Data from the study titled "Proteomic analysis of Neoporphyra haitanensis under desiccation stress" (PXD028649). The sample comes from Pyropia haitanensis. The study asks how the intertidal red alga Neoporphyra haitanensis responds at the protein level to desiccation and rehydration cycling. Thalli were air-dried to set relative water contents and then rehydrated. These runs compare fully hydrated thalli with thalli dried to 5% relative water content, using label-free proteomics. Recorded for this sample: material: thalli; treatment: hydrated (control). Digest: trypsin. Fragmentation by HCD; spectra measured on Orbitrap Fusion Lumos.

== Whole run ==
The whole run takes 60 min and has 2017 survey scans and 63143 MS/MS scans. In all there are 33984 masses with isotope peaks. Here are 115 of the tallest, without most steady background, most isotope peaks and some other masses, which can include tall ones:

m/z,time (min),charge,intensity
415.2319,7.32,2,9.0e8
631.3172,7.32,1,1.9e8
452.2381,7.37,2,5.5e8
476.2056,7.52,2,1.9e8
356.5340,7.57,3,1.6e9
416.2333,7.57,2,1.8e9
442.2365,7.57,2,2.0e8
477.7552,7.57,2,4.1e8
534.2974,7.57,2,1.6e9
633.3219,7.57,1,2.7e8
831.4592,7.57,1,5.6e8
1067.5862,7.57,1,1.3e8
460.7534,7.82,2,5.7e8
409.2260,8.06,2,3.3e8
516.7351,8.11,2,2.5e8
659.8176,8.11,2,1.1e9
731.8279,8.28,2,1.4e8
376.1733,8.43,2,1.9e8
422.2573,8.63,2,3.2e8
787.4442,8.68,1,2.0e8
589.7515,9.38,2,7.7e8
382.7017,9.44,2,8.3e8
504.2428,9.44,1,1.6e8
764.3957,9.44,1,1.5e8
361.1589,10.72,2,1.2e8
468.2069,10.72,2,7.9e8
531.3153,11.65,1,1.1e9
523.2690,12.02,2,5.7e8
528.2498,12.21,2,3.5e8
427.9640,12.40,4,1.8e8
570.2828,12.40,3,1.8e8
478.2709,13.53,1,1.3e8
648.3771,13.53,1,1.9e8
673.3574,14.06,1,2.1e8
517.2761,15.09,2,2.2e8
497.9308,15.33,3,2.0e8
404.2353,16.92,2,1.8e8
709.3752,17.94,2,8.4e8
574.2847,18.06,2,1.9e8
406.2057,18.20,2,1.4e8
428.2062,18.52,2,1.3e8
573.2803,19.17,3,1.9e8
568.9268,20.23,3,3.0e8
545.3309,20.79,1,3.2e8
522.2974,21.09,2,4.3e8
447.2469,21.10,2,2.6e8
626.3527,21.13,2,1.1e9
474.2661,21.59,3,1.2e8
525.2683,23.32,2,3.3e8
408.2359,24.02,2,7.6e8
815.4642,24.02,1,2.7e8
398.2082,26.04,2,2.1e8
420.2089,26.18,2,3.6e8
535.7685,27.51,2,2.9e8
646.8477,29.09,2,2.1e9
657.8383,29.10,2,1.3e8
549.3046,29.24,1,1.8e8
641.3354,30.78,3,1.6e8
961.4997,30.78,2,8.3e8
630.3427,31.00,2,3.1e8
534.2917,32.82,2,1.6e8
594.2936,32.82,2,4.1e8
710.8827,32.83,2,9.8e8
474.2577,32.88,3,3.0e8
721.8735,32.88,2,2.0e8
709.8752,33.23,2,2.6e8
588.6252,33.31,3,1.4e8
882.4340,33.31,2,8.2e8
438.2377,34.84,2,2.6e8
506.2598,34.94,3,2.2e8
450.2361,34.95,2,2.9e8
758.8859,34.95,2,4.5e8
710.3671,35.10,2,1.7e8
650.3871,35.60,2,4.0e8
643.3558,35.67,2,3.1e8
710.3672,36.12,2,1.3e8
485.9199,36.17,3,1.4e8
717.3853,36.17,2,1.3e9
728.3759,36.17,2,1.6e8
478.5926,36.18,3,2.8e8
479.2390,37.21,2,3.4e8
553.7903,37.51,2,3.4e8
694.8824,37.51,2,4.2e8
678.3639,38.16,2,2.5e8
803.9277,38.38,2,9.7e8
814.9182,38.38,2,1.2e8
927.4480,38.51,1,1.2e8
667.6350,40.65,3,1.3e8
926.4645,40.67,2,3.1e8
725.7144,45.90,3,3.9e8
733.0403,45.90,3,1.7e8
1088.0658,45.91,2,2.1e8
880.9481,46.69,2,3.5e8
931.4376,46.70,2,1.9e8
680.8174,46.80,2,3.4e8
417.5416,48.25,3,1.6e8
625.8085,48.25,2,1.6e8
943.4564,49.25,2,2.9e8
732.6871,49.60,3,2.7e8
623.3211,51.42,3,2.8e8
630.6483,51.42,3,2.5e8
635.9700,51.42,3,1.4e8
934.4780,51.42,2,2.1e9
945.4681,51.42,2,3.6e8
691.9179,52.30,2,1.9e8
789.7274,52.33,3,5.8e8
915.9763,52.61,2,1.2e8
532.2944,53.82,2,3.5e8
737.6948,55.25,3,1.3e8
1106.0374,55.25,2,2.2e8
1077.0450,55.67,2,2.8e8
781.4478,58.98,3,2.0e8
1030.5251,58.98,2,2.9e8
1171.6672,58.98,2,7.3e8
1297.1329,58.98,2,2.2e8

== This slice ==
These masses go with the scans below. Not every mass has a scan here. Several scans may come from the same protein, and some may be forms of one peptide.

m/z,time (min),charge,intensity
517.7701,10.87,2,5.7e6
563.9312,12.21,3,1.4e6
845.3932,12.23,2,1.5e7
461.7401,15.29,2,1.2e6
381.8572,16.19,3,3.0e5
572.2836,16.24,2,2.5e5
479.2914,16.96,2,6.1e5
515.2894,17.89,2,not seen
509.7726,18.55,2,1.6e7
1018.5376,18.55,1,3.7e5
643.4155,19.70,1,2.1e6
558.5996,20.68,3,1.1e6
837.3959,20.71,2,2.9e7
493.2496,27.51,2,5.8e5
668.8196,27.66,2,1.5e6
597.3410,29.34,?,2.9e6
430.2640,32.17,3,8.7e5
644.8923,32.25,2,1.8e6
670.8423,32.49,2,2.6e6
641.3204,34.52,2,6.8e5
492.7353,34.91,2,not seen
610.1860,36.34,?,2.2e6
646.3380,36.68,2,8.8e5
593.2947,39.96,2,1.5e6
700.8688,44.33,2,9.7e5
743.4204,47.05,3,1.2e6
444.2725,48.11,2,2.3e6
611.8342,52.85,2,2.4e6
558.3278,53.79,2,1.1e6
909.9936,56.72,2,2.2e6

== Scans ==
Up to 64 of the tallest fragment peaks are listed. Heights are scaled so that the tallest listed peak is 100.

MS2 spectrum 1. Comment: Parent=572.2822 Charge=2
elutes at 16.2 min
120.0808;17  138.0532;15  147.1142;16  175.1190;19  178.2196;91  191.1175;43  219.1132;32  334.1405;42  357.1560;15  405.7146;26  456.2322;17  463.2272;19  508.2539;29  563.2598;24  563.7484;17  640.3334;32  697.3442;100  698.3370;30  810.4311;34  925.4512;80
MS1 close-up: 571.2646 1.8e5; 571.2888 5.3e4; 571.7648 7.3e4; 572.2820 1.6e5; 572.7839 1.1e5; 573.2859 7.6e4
Proposed sequence: AFDLGGHEAAR (confident)
Assignments: 697.3442 = y7, 925.4512 = y9, 191.1175 = a2, 334.1405 = b3, 810.4311 = y8, 219.1132 = b2, 698.3370 = b7, 405.7146 = y8²⁺, 463.2272 = y9²⁺, 175.1190 = y1, 120.0808 = imm F

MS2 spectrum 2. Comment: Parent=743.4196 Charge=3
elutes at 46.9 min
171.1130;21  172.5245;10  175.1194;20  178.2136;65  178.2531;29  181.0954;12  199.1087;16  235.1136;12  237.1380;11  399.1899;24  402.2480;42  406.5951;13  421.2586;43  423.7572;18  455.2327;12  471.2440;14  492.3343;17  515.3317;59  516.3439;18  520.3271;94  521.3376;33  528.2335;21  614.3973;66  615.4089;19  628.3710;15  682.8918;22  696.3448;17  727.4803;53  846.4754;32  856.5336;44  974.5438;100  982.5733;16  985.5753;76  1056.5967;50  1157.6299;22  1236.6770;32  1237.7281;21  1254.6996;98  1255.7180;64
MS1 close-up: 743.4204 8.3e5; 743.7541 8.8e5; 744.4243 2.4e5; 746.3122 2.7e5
Proposed sequence: VALHVPTQQPTAEEIVIGAVR (confident)
Assignments: 974.5438 = b9, 1254.6996 = y12, 520.3271 = b5, 985.5753 = y9, 614.3973 = y6, 515.3317 = y5, 727.4803 = y7, 1056.5967 = y10, 856.5336 = y8, 421.2586 = b4, 402.2480 = y4, 846.4754 = b8, 1236.6770 = y12-H2O, 399.1899 = int(PTAE), 682.8918 = y13-H2O²⁺, 1157.6299 = y11, 528.2335 = int(PTAEE), 171.1130 = b2, 175.1194 = y1, 199.1087 = int(PT), 471.2440 = int(EEIV)

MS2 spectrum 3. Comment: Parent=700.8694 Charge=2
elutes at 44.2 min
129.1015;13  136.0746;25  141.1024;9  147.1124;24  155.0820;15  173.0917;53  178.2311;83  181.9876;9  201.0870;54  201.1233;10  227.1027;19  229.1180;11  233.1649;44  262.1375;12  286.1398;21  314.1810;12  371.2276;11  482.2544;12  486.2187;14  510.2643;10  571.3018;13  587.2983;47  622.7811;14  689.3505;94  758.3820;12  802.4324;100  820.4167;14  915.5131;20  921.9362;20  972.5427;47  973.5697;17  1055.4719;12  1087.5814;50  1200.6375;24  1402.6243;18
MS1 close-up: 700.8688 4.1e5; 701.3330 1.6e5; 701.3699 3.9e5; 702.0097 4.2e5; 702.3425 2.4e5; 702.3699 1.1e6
Proposed sequence: AELDGLLGDEQLK (confident)
Assignments: 802.4324 = y7, 689.3505 = y6, 201.0870 = b2, 173.0917 = a2, 1087.5814 = y10, 972.5427 = y9, 1200.6375 = y11, 147.1124 = y1, 286.1398 = int(LDG), 915.5131 = y8, 486.2187 = b5, 129.1015 = y1-H2O, 229.1180 = int(LD), 371.2276 = y3-NH3, 201.1233 = int(LD-CO)

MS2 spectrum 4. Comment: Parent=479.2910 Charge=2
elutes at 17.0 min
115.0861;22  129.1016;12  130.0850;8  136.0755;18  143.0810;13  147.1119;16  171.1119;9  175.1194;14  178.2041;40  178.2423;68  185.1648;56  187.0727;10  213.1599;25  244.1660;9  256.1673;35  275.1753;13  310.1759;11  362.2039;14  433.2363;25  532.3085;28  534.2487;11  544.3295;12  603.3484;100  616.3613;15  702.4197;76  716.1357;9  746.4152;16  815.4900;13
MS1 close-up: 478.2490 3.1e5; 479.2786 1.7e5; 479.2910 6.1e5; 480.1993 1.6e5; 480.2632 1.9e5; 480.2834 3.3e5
Proposed sequence: AAIVAVASGAK (confident)
Assignments: 603.3484 = y7, 702.4197 = y8, 185.1648 = int(IV-CO), 256.1673 = b3, 532.3085 = y6, 213.1599 = int(IV), 433.2363 = y5, 115.0861 = a2, 147.1119 = y1, 362.2039 = y4, 143.0810 = b2, 275.1753 = y3, 815.4900 = y9, 129.1016 = y1-H2O, 171.1119 = int(VA), 130.0850 = y1-NH3

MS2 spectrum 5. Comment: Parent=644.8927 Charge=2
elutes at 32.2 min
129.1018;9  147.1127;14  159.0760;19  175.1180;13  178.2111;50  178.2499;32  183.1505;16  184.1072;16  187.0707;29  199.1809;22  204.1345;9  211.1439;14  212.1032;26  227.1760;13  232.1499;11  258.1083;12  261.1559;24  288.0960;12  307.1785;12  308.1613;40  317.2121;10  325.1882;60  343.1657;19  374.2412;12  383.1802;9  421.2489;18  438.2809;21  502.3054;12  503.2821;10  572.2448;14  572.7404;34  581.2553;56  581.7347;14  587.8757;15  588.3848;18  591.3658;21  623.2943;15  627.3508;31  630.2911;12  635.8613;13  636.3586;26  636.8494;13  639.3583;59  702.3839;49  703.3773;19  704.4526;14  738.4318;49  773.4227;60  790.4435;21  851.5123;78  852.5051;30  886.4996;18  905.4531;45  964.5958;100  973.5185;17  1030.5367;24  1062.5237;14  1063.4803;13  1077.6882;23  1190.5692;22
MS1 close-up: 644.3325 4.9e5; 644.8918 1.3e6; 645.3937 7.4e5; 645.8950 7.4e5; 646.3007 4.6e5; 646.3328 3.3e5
Proposed sequence: NPILLVHQIGGK (confident)
Assignments: 964.5958 = y9, 851.5123 = y8, 325.1882 = b3, 639.3583 = y6, 738.4318 = y7, 308.1613 = b3-NH3, 212.1032 = b2, 261.1559 = y3, 1077.6882 = y10, 421.2489 = b4-NH3, 184.1072 = a2, 587.8757 = y11²⁺, 147.1127 = y1, 307.1785 = b3-H2O, 374.2412 = y4, 502.3054 = y5, 129.1018 = y1-H2O, 204.1345 = y2

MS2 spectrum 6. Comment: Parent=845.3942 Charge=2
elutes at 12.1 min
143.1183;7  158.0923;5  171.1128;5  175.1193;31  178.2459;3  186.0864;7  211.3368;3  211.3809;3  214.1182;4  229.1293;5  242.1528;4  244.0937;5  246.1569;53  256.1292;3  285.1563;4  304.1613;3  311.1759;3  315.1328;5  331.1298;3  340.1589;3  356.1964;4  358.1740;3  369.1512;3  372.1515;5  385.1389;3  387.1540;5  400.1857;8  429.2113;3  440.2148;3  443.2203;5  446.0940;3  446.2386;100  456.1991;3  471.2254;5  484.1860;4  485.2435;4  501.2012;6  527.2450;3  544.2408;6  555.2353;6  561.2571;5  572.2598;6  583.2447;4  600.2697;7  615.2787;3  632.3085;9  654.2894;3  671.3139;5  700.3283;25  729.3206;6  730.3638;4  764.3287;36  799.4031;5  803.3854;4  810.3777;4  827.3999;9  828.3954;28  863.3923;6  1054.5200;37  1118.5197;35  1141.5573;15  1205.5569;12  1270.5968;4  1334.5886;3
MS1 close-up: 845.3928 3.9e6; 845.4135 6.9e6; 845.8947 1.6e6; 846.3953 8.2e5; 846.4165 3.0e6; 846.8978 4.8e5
Proposed sequence: AVANESPSAVPSM[Oxidation]EER (confident)
Assignments: 1054.5200 = y10-CH4SO, 764.3287 = y6, 1118.5197 = y10, 175.1193 = y1, 700.3283 = y6-CH4SO, 1141.5573 = y11-CH4SO, 1205.5569 = y11, 827.3999 = b9, 143.1183 = a2, 572.2598 = b6, 555.2353 = b6-NH3, 863.3923 = y7, 158.0923 = y1-NH3, 171.1128 = b2, 315.1328 = int(ANE), 799.4031 = a9, 810.3777 = b9-NH3, 1270.5968 = y12-CH4SO, 485.2435 = b5, 242.1528 = b3, 356.1964 = b4, 285.1563 = int(VAN), 1334.5886 = y12, 256.1292 = int(PSA), 304.1613 = y2

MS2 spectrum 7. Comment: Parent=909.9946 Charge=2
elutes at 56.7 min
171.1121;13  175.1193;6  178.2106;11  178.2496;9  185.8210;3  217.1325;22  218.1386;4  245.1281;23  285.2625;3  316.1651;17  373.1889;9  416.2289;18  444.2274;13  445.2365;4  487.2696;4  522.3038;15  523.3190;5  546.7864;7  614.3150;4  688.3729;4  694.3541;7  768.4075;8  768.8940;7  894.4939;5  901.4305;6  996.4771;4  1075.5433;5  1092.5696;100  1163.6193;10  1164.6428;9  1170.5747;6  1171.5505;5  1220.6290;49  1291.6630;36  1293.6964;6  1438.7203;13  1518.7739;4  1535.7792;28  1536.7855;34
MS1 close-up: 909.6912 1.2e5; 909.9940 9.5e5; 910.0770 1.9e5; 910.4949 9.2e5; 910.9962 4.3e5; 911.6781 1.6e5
Proposed sequence: AVLPFAGAPTSLGDFTVR (confident)
Assignments: 1092.5696 = y10, 1220.6290 = y12, 1291.6630 = y13, 1536.7855 = y15+i, 1535.7792 = y15, 245.1281 = int(PF), 217.1325 = int(PF-CO), 316.1651 = int(PFA), 522.3038 = y4, 171.1121 = b2, 1438.7203 = y14, 444.2274 = int(PFAGA), 1163.6193 = y11, 373.1889 = int(PFAG), 1164.6428 = b13-H2O, 768.4075 = y15²⁺, 546.7864 = y10²⁺, 694.3541 = y6, 175.1193 = y1, 1075.5433 = y10-NH3, 1518.7739 = y15-NH3

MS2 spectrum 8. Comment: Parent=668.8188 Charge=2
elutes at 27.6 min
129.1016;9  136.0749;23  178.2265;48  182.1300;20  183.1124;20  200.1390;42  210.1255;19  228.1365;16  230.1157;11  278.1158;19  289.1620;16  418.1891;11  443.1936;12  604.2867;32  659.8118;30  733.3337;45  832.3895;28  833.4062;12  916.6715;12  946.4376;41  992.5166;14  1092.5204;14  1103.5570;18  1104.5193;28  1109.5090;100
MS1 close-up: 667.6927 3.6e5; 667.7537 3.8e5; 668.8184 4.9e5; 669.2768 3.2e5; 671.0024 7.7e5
Proposed sequence: QVYNVEWENR (confident)
Assignments: 1109.5090 = y8, 733.3337 = y5, 200.1390 = a2, 946.4376 = y7, 604.2867 = y4, 659.8118 = prec-H2O²⁺, 832.3895 = y6, 136.0749 = imm Y, 210.1255 = b2-H2O, 278.1158 = int(YN), 289.1620 = y2, 228.1365 = b2

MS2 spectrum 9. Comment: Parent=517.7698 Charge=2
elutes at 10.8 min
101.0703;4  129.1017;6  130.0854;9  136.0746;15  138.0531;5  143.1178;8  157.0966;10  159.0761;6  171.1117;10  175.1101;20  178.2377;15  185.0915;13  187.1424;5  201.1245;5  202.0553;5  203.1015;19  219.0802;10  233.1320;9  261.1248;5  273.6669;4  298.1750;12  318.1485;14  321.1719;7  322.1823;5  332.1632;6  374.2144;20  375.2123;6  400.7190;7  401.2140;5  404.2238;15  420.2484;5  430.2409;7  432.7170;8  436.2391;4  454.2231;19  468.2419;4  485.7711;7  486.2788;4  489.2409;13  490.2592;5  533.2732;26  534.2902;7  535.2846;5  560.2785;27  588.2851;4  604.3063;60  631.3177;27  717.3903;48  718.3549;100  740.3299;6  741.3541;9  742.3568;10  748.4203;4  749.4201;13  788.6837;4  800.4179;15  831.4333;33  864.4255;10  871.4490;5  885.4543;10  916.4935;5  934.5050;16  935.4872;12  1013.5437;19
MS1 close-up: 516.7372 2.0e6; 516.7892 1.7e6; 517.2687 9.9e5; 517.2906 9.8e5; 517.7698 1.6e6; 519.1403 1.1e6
Proposed sequence: VAM[Oxidation]LAESAAR (confident)
Assignments: 718.3549 = b7, 604.3063 = y6, 717.3903 = y7, 631.3177 = b6, 533.2732 = y5, 404.2238 = y4, 318.1485 = b3, 171.1117 = b2, 864.4255 = y8, 432.7170 = y8²⁺, 143.1178 = a2, 400.7190 = y8-CH4SO²⁺, 485.7711 = prec-CH4SO²⁺, 332.1632 = int(AM[Oxidation]L), 468.2419 = y9²⁺, 436.2391 = y9-CH4SO²⁺

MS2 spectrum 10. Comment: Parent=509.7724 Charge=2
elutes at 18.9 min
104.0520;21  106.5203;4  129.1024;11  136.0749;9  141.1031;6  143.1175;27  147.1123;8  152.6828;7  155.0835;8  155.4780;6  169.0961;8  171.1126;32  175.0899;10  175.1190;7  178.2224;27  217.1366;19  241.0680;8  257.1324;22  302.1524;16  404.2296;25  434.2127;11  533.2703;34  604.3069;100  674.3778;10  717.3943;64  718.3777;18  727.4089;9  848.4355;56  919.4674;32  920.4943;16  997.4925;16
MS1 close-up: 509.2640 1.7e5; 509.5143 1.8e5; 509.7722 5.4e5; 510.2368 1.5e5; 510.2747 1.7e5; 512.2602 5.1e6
Compared with scan 9, the neutral mass is about 15.99 Da lighter. Shared peaks include scan 9's b2, y4, y5, y6 and y7. Shifted by that mass: scan 9's b3 to 302.1524, y8 to 848.4355.
Proposed sequence: VAMLAESAAR (confident)
Assignments: 604.3069 = y6, 717.3943 = y7, 848.4355 = y8, 533.2703 = y5, 171.1126 = b2, 919.4674 = y9, 143.1175 = a2, 404.2296 = y4, 104.0520 = imm M, 302.1524 = b3, 175.1190 = y1

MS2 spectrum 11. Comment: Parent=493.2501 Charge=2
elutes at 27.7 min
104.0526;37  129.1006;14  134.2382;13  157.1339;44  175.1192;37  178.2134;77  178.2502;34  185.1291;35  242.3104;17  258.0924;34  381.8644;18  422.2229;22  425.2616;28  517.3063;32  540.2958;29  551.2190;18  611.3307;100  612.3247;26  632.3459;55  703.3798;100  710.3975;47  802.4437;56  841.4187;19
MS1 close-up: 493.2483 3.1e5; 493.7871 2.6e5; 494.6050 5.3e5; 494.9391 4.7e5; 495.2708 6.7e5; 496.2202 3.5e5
Proposed sequence: no peptide assigned

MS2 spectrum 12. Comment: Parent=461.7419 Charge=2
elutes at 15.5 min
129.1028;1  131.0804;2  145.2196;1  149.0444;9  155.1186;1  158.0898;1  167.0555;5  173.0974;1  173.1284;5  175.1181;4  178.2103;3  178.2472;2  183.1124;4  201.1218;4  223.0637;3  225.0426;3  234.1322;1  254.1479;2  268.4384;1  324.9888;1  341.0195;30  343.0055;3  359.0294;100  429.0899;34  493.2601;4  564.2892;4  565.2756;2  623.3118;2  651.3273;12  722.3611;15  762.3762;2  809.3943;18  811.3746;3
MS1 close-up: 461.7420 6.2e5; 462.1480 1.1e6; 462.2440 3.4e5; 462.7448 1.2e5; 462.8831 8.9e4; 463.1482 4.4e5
Proposed sequence: LSASANFGR (confident)
Assignments: 809.3943 = y8, 722.3611 = y7, 651.3273 = y6, 173.1284 = a2, 564.2892 = y5, 183.1124 = b2-H2O, 175.1181 = y1, 493.2601 = y4, 201.1218 = b2, 254.1479 = b3-H2O, 158.0898 = y1-NH3

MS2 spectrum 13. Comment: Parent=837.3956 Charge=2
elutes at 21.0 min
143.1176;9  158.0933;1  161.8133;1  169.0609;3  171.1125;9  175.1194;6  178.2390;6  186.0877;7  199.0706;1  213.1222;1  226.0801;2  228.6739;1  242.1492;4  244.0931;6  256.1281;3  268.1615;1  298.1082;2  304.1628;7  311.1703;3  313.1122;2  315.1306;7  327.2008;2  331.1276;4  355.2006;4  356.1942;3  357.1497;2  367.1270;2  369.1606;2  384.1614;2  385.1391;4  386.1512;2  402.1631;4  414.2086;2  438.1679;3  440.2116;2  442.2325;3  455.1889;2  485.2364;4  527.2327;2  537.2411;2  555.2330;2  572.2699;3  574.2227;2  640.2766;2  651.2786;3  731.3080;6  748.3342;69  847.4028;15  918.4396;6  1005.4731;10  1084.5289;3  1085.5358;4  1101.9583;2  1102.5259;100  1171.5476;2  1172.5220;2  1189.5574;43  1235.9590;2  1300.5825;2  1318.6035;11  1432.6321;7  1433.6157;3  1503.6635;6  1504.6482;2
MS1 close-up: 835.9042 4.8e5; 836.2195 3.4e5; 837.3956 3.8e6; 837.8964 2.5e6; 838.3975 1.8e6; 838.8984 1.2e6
Relative to scan 6, the neutral mass is about 16.00 Da lighter. The peaks in common include that scan's b2, b3, b4, b5, b6, y1 and y2. Moved by the same mass: that scan's y6 to 748.3342, y7 to 847.4028, y10 to 1102.5259, y11 to 1189.5574, y12 to 1318.6035.
Proposed sequence: AVANESPSAVPSMEER (confident)
Assignments: 1102.5259 = y10, 748.3342 = y6, 1189.5574 = y11, 847.4028 = y7, 1318.6035 = y12, 1005.4731 = y9, 143.1176 = a2, 171.1125 = b2, 304.1628 = y2, 315.1306 = int(ANE), 186.0877 = int(AN), 1432.6321 = y13, 918.4396 = y8, 244.0931 = int(NE), 1503.6635 = y14, 731.3080 = y6-NH3, 175.1194 = y1, 331.1276 = int(NES), 242.1492 = b3, 485.2364 = b5, 402.1631 = int(ANES), 355.2006 = int(PSAV), 572.2699 = b6, 356.1942 = b4, 256.1281 = int(PSA), 651.2786 = y5, 1300.5825 = y12-H2O, 1172.5220 = y11-NH3, 1171.5476 = y11-H2O, 574.2227 = int(PSMEE), 158.0933 = y1-NH3

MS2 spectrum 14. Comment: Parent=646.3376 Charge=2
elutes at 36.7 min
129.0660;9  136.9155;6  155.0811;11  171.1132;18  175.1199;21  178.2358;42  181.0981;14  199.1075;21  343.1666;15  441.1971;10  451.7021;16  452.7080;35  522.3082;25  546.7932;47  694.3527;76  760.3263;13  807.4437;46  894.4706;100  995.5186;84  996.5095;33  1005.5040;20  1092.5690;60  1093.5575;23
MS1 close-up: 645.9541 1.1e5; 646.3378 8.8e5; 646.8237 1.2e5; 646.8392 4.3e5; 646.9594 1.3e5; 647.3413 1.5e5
Against scan 7, the neutral mass is about 527.31 Da lighter. Shared peaks include scan 7's y1, y4, y6, y10 and y10²⁺.
Proposed sequence: AGAPTSLGDFTVR (confident)
Assignments: 894.4706 = y8, 995.5186 = y9, 694.3527 = y6, 1092.5690 = y10, 546.7932 = y10²⁺, 807.4437 = y7, 522.3082 = y4, 175.1199 = y1, 199.1075 = int(PT), 171.1132 = int(LG), 181.0981 = int(PT-H2O), 129.0660 = b2

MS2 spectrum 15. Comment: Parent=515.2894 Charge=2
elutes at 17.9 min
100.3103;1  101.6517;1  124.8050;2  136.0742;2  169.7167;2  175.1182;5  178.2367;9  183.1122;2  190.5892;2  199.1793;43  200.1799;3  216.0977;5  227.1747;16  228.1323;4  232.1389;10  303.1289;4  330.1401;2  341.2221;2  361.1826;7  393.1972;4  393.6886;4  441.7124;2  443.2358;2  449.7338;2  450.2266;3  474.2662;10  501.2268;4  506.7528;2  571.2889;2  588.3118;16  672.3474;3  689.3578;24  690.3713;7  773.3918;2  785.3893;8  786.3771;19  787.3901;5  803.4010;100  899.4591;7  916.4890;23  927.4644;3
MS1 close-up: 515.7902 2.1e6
Proposed sequence: ILNTNIEGR (confident)
Assignments: 803.4010 = y7, 199.1793 = a2, 689.3578 = y6, 916.4890 = y8, 786.3771 = y7-NH3, 227.1747 = b2, 588.3118 = y5, 474.2662 = y4, 232.1389 = y2, 785.3893 = y7-H2O, 361.1826 = y3, 899.4591 = y8-NH3, 175.1182 = y1, 216.0977 = int(NT), 393.6886 = y7-NH3²⁺, 393.1972 = y7-H2O²⁺, 228.1323 = int(LN), 450.2266 = y8-NH3²⁺, 571.2889 = y5-NH3, 330.1401 = int(NTN), 341.2221 = b3, 449.7338 = y8-H2O²⁺

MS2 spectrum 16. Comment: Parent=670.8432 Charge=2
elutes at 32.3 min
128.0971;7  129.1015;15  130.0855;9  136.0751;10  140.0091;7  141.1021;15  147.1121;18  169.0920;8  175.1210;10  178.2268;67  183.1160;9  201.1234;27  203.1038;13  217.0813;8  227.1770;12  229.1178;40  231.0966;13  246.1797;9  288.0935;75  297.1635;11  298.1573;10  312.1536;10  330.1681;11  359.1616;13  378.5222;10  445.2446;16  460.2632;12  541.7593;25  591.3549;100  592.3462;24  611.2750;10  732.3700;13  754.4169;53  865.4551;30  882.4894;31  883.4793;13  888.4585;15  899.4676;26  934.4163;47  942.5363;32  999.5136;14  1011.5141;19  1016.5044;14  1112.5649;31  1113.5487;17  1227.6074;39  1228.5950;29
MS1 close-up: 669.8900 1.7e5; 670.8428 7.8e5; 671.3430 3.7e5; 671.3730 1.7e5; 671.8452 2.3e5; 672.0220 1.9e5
Proposed sequence: IDTEQYPTFVK (confident)
Assignments: 591.3549 = y5, 754.4169 = y6, 229.1178 = b2, 1227.6074 = y10, 1112.5649 = y9, 882.4894 = y7, 865.4551 = y7-NH3, 201.1234 = a2, 1011.5141 = y8, 147.1121 = y1, 445.2446 = int(PTFV), 129.1015 = y1-H2O, 231.0966 = int(TE), 203.1038 = int(TE-CO), 330.1681 = b3, 312.1536 = b3-H2O, 136.0751 = imm Y, 130.0855 = y1-NH3, 246.1797 = y2, 217.0813 = int(DT)

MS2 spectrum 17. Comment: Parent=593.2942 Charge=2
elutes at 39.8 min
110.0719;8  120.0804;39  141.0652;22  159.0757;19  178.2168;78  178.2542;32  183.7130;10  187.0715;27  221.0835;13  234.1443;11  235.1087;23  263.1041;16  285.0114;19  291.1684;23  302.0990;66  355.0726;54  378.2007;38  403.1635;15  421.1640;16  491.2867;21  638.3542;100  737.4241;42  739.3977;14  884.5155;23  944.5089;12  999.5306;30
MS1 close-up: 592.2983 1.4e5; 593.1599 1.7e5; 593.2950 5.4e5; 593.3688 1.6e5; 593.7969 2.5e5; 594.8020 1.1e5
Proposed sequence: ADDFVFISGSK (confident)
Assignments: 638.3542 = y6, 302.0990 = b3, 737.4241 = y7, 120.0804 = imm F, 378.2007 = y4, 999.5306 = y9, 187.0715 = b2, 291.1684 = y3, 235.1087 = int(DF-CO), 491.2867 = y5, 159.0757 = a2, 263.1041 = int(DF), 234.1443 = y2

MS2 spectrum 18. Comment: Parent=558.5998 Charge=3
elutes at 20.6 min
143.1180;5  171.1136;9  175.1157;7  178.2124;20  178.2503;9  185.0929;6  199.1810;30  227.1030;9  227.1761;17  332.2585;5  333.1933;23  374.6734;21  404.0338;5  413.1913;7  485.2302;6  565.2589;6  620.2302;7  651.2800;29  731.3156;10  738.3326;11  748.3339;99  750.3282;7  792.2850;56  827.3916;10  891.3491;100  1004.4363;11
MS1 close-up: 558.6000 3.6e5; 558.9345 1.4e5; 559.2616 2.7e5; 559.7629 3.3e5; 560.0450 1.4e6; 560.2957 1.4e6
The same neutral mass as scan 13, at another charge and at about the same time. The peaks in common include that scan's b2, y5 and y6.
Proposed sequence: AVANESPSAVPSMEER (probable)
Assignments: 748.3339 = y6, 651.2800 = y5, 374.6734 = y6²⁺, 827.3916 = b9, 171.1136 = b2, 143.1180 = a2

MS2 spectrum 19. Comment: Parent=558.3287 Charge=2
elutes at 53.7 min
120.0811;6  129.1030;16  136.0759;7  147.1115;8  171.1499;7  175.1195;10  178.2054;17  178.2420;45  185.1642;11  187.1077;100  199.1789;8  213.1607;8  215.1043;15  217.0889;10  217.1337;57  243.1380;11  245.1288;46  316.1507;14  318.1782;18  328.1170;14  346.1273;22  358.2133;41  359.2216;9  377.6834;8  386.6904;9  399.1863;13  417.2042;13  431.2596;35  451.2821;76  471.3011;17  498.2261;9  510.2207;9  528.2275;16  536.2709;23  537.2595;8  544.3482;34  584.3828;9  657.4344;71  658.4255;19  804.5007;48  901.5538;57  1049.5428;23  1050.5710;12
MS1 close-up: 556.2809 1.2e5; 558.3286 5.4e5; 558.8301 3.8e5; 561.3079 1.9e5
Proposed sequence: DVPFLILGNK (confident)
Assignments: 187.1077 = a2, 451.2821 = y8²⁺, 657.4344 = y6, 217.1337 = int(PF-CO), 901.5538 = y8, 804.5007 = y7, 245.1288 = int(PF), 358.2133 = int(PFL), 431.2596 = y4, 544.3482 = y5, 318.1782 = y3, 471.3011 = int(PFLI), 129.1030 = y1-H2O, 215.1043 = b2, 584.3828 = int(PFLIL), 147.1115 = y1, 120.0811 = imm F

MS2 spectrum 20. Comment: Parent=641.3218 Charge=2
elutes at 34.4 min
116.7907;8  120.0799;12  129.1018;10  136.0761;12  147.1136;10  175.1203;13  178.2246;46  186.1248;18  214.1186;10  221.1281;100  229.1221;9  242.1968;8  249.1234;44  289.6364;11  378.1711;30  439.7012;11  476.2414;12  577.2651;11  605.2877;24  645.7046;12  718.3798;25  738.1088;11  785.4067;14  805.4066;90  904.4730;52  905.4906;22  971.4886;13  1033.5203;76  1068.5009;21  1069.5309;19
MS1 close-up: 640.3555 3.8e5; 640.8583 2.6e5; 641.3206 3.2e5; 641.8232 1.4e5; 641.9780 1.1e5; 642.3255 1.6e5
Proposed sequence: TFEVSLETAER (confident)
Assignments: 221.1281 = a2, 805.4066 = y7, 1033.5203 = y9, 904.4730 = y8, 249.1234 = b2, 378.1711 = b3, 718.3798 = y6, 605.2877 = y5, 175.1203 = y1, 120.0799 = imm F, 476.2414 = y4

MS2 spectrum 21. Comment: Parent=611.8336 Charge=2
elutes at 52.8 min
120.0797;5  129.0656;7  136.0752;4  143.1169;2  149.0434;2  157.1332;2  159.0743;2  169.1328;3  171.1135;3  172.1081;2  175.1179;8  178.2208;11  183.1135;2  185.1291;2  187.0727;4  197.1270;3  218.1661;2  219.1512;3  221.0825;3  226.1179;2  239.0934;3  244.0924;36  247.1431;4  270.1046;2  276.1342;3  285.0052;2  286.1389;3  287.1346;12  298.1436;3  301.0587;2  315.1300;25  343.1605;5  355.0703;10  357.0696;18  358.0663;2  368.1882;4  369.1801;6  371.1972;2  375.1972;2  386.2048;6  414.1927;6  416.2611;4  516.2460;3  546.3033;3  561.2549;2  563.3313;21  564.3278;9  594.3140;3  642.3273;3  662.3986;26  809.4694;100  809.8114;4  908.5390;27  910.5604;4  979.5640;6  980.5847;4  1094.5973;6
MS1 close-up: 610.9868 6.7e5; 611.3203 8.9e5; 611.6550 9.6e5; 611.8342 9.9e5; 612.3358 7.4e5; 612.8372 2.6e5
Proposed sequence: GADAVFVFQLR (confident)
Assignments: 809.4694 = y6, 244.0924 = b3, 908.5390 = y7, 662.3986 = y5, 315.1300 = b4, 563.3313 = y4, 287.1346 = a4, 175.1179 = y1, 129.0656 = b2, 979.5640 = y8, 386.2048 = a5, 1094.5973 = y9, 414.1927 = b5, 120.0797 = imm F, 416.2611 = y3, 247.1431 = int(VF), 187.0727 = int(AD), 276.1342 = int(FQ), 286.1389 = int(DAV), 171.1135 = int(AV), 546.3033 = y4-NH3, 642.3273 = b7-H2O, 159.0743 = int(AD-CO), 143.1169 = int(AV-CO)

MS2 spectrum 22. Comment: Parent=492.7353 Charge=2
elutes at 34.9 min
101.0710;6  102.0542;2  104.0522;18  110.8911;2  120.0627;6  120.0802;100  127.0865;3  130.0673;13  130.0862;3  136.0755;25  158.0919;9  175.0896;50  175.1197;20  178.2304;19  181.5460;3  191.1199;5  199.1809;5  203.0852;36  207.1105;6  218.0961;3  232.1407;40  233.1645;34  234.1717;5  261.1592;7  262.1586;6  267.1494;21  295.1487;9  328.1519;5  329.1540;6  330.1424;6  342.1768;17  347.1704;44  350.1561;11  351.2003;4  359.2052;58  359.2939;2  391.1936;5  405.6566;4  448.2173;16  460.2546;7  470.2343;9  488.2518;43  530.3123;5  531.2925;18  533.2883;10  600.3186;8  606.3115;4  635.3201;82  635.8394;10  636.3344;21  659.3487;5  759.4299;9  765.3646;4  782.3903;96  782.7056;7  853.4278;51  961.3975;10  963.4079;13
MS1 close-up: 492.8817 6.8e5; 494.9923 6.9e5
Proposed sequence: MAFFEPSR (confident)
Assignments: 120.0802 = imm F, 782.3903 = y6, 635.3201 = y5, 359.2052 = y3, 853.4278 = y7, 175.0896 = a2, 488.2518 = y4, 203.0852 = b2, 267.1494 = int(FF-CO), 175.1197 = y1, 104.0522 = imm M, 342.1768 = y3-NH3, 350.1561 = b3, 158.0919 = y1-NH3, 470.2343 = y4-H2O, 295.1487 = int(FF), 765.3646 = y6-NH3, 102.0542 = imm E

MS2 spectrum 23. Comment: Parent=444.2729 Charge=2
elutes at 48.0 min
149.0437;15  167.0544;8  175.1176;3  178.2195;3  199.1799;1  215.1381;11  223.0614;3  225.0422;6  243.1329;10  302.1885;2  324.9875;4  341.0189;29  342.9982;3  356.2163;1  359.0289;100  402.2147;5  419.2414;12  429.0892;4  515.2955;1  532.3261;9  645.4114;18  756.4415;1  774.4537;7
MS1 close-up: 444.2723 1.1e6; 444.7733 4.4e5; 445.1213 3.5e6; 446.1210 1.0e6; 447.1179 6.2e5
Proposed sequence: LEILPFR (confident)
Assignments: 645.4114 = y5, 419.2414 = y3, 215.1381 = a2, 243.1329 = b2, 532.3261 = y4, 774.4537 = y6, 402.2147 = y3-NH3, 175.1176 = y1, 356.2163 = b3, 756.4415 = y6-H2O, 515.2955 = y4-NH3

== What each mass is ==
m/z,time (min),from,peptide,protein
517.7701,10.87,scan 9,VAM[Oxidation]LAESAAR,Uncharacterized protein (A0ACC3BWP6)
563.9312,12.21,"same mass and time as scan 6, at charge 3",AVANESPSAVPSM[Oxidation]EER,Uncharacterized protein (A0ACC3BWP6)
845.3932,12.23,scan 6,AVANESPSAVPSM[Oxidation]EER,Uncharacterized protein (A0ACC3BWP6)
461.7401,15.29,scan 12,LSASANFGR,Uncharacterized protein (A0ACC3CF97)
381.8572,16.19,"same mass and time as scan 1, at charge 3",AFDLGGHEAAR,Uncharacterized protein (A0ACC3BTD1)
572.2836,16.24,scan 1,AFDLGGHEAAR,Uncharacterized protein (A0ACC3BTD1)
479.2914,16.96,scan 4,AAIVAVASGAK,Uncharacterized protein (A0ACC3C9Q5)
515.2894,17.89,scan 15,ILNTNIEGR,Uncharacterized protein (A0ACC3BYR5)
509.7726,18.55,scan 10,VAMLAESAAR,Uncharacterized protein (A0ACC3BWP6)
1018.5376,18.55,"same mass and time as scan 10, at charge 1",VAMLAESAAR,Uncharacterized protein (A0ACC3BWP6)
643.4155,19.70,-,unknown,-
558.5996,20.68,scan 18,AVANESPSAVPSMEER,Uncharacterized protein (A0ACC3BWP6)
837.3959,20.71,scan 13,AVANESPSAVPSMEER,Uncharacterized protein (A0ACC3BWP6)
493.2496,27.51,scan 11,unknown,-
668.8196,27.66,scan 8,QVYNVEWENR,Uncharacterized protein (A0ACC3CF97)
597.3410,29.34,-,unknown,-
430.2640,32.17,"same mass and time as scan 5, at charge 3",NPILLVHQIGGK,Uncharacterized protein (A0ACC3C289)
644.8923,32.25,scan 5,NPILLVHQIGGK,Uncharacterized protein (A0ACC3C289)
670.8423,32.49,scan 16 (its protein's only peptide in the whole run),IDTEQYPTFVK,Uncharacterized protein (A0ACC3BYF7) (rests on one peptide)
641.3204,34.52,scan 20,TFEVSLETAER,Uncharacterized protein (A0ACC3C0Q2)
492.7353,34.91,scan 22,MAFFEPSR,Uncharacterized protein (A0ACC3C289)
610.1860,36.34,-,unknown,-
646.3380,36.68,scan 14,AGAPTSLGDFTVR,Uncharacterized protein (A0ACC3CF97)
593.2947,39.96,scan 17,ADDFVFISGSK,Uncharacterized protein (A0ACC3C289)
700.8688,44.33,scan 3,AELDGLLGDEQLK,Uncharacterized protein (A0ACC3BTD1)
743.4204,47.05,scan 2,VALHVPTQQPTAEEIVIGAVR,Uncharacterized protein (A0ACC3BTD1)
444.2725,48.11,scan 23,LEILPFR,Uncharacterized protein (A0ACC3C289)
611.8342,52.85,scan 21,GADAVFVFQLR,Uncharacterized protein (A0ACC3C289)
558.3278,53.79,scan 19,DVPFLILGNK,Uncharacterized protein (A0ACC3BTD1)
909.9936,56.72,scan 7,AVLPFAGAPTSLGDFTVR,Uncharacterized protein (A0ACC3CF97)

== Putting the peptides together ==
- Scans 1, 2, 3 and 19: 4 peptides of Uncharacterized protein (I4F81_003449, A0ACC3BTD1, Pyropia yezoensis). These scans cover residues 43-63, 66-76 and 106-128 of its 189 residues.
- Scans 5, 17, 21, 22 and 23: 5 peptides of Uncharacterized protein (I4F81_007000, A0ACC3C289, Pyropia yezoensis). These scans cover residues 242-252, 277-288, 386-392 and 403-421 of its 453 residues.
- Scans 6, 9, 10, 13 and 18: 2 peptides of Uncharacterized protein (I4F81_004533, A0ACC3BWP6, Pyropia yezoensis). These scans cover residues 96-111 and 389-398 of its 451 residues.
- Scans 7, 8, 12 and 14: 4 peptides of Uncharacterized protein (I4F81_010924, A0ACC3CF97, Pyropia yezoensis). These scans cover residues 229-247 and 257-274 of its 279 residues.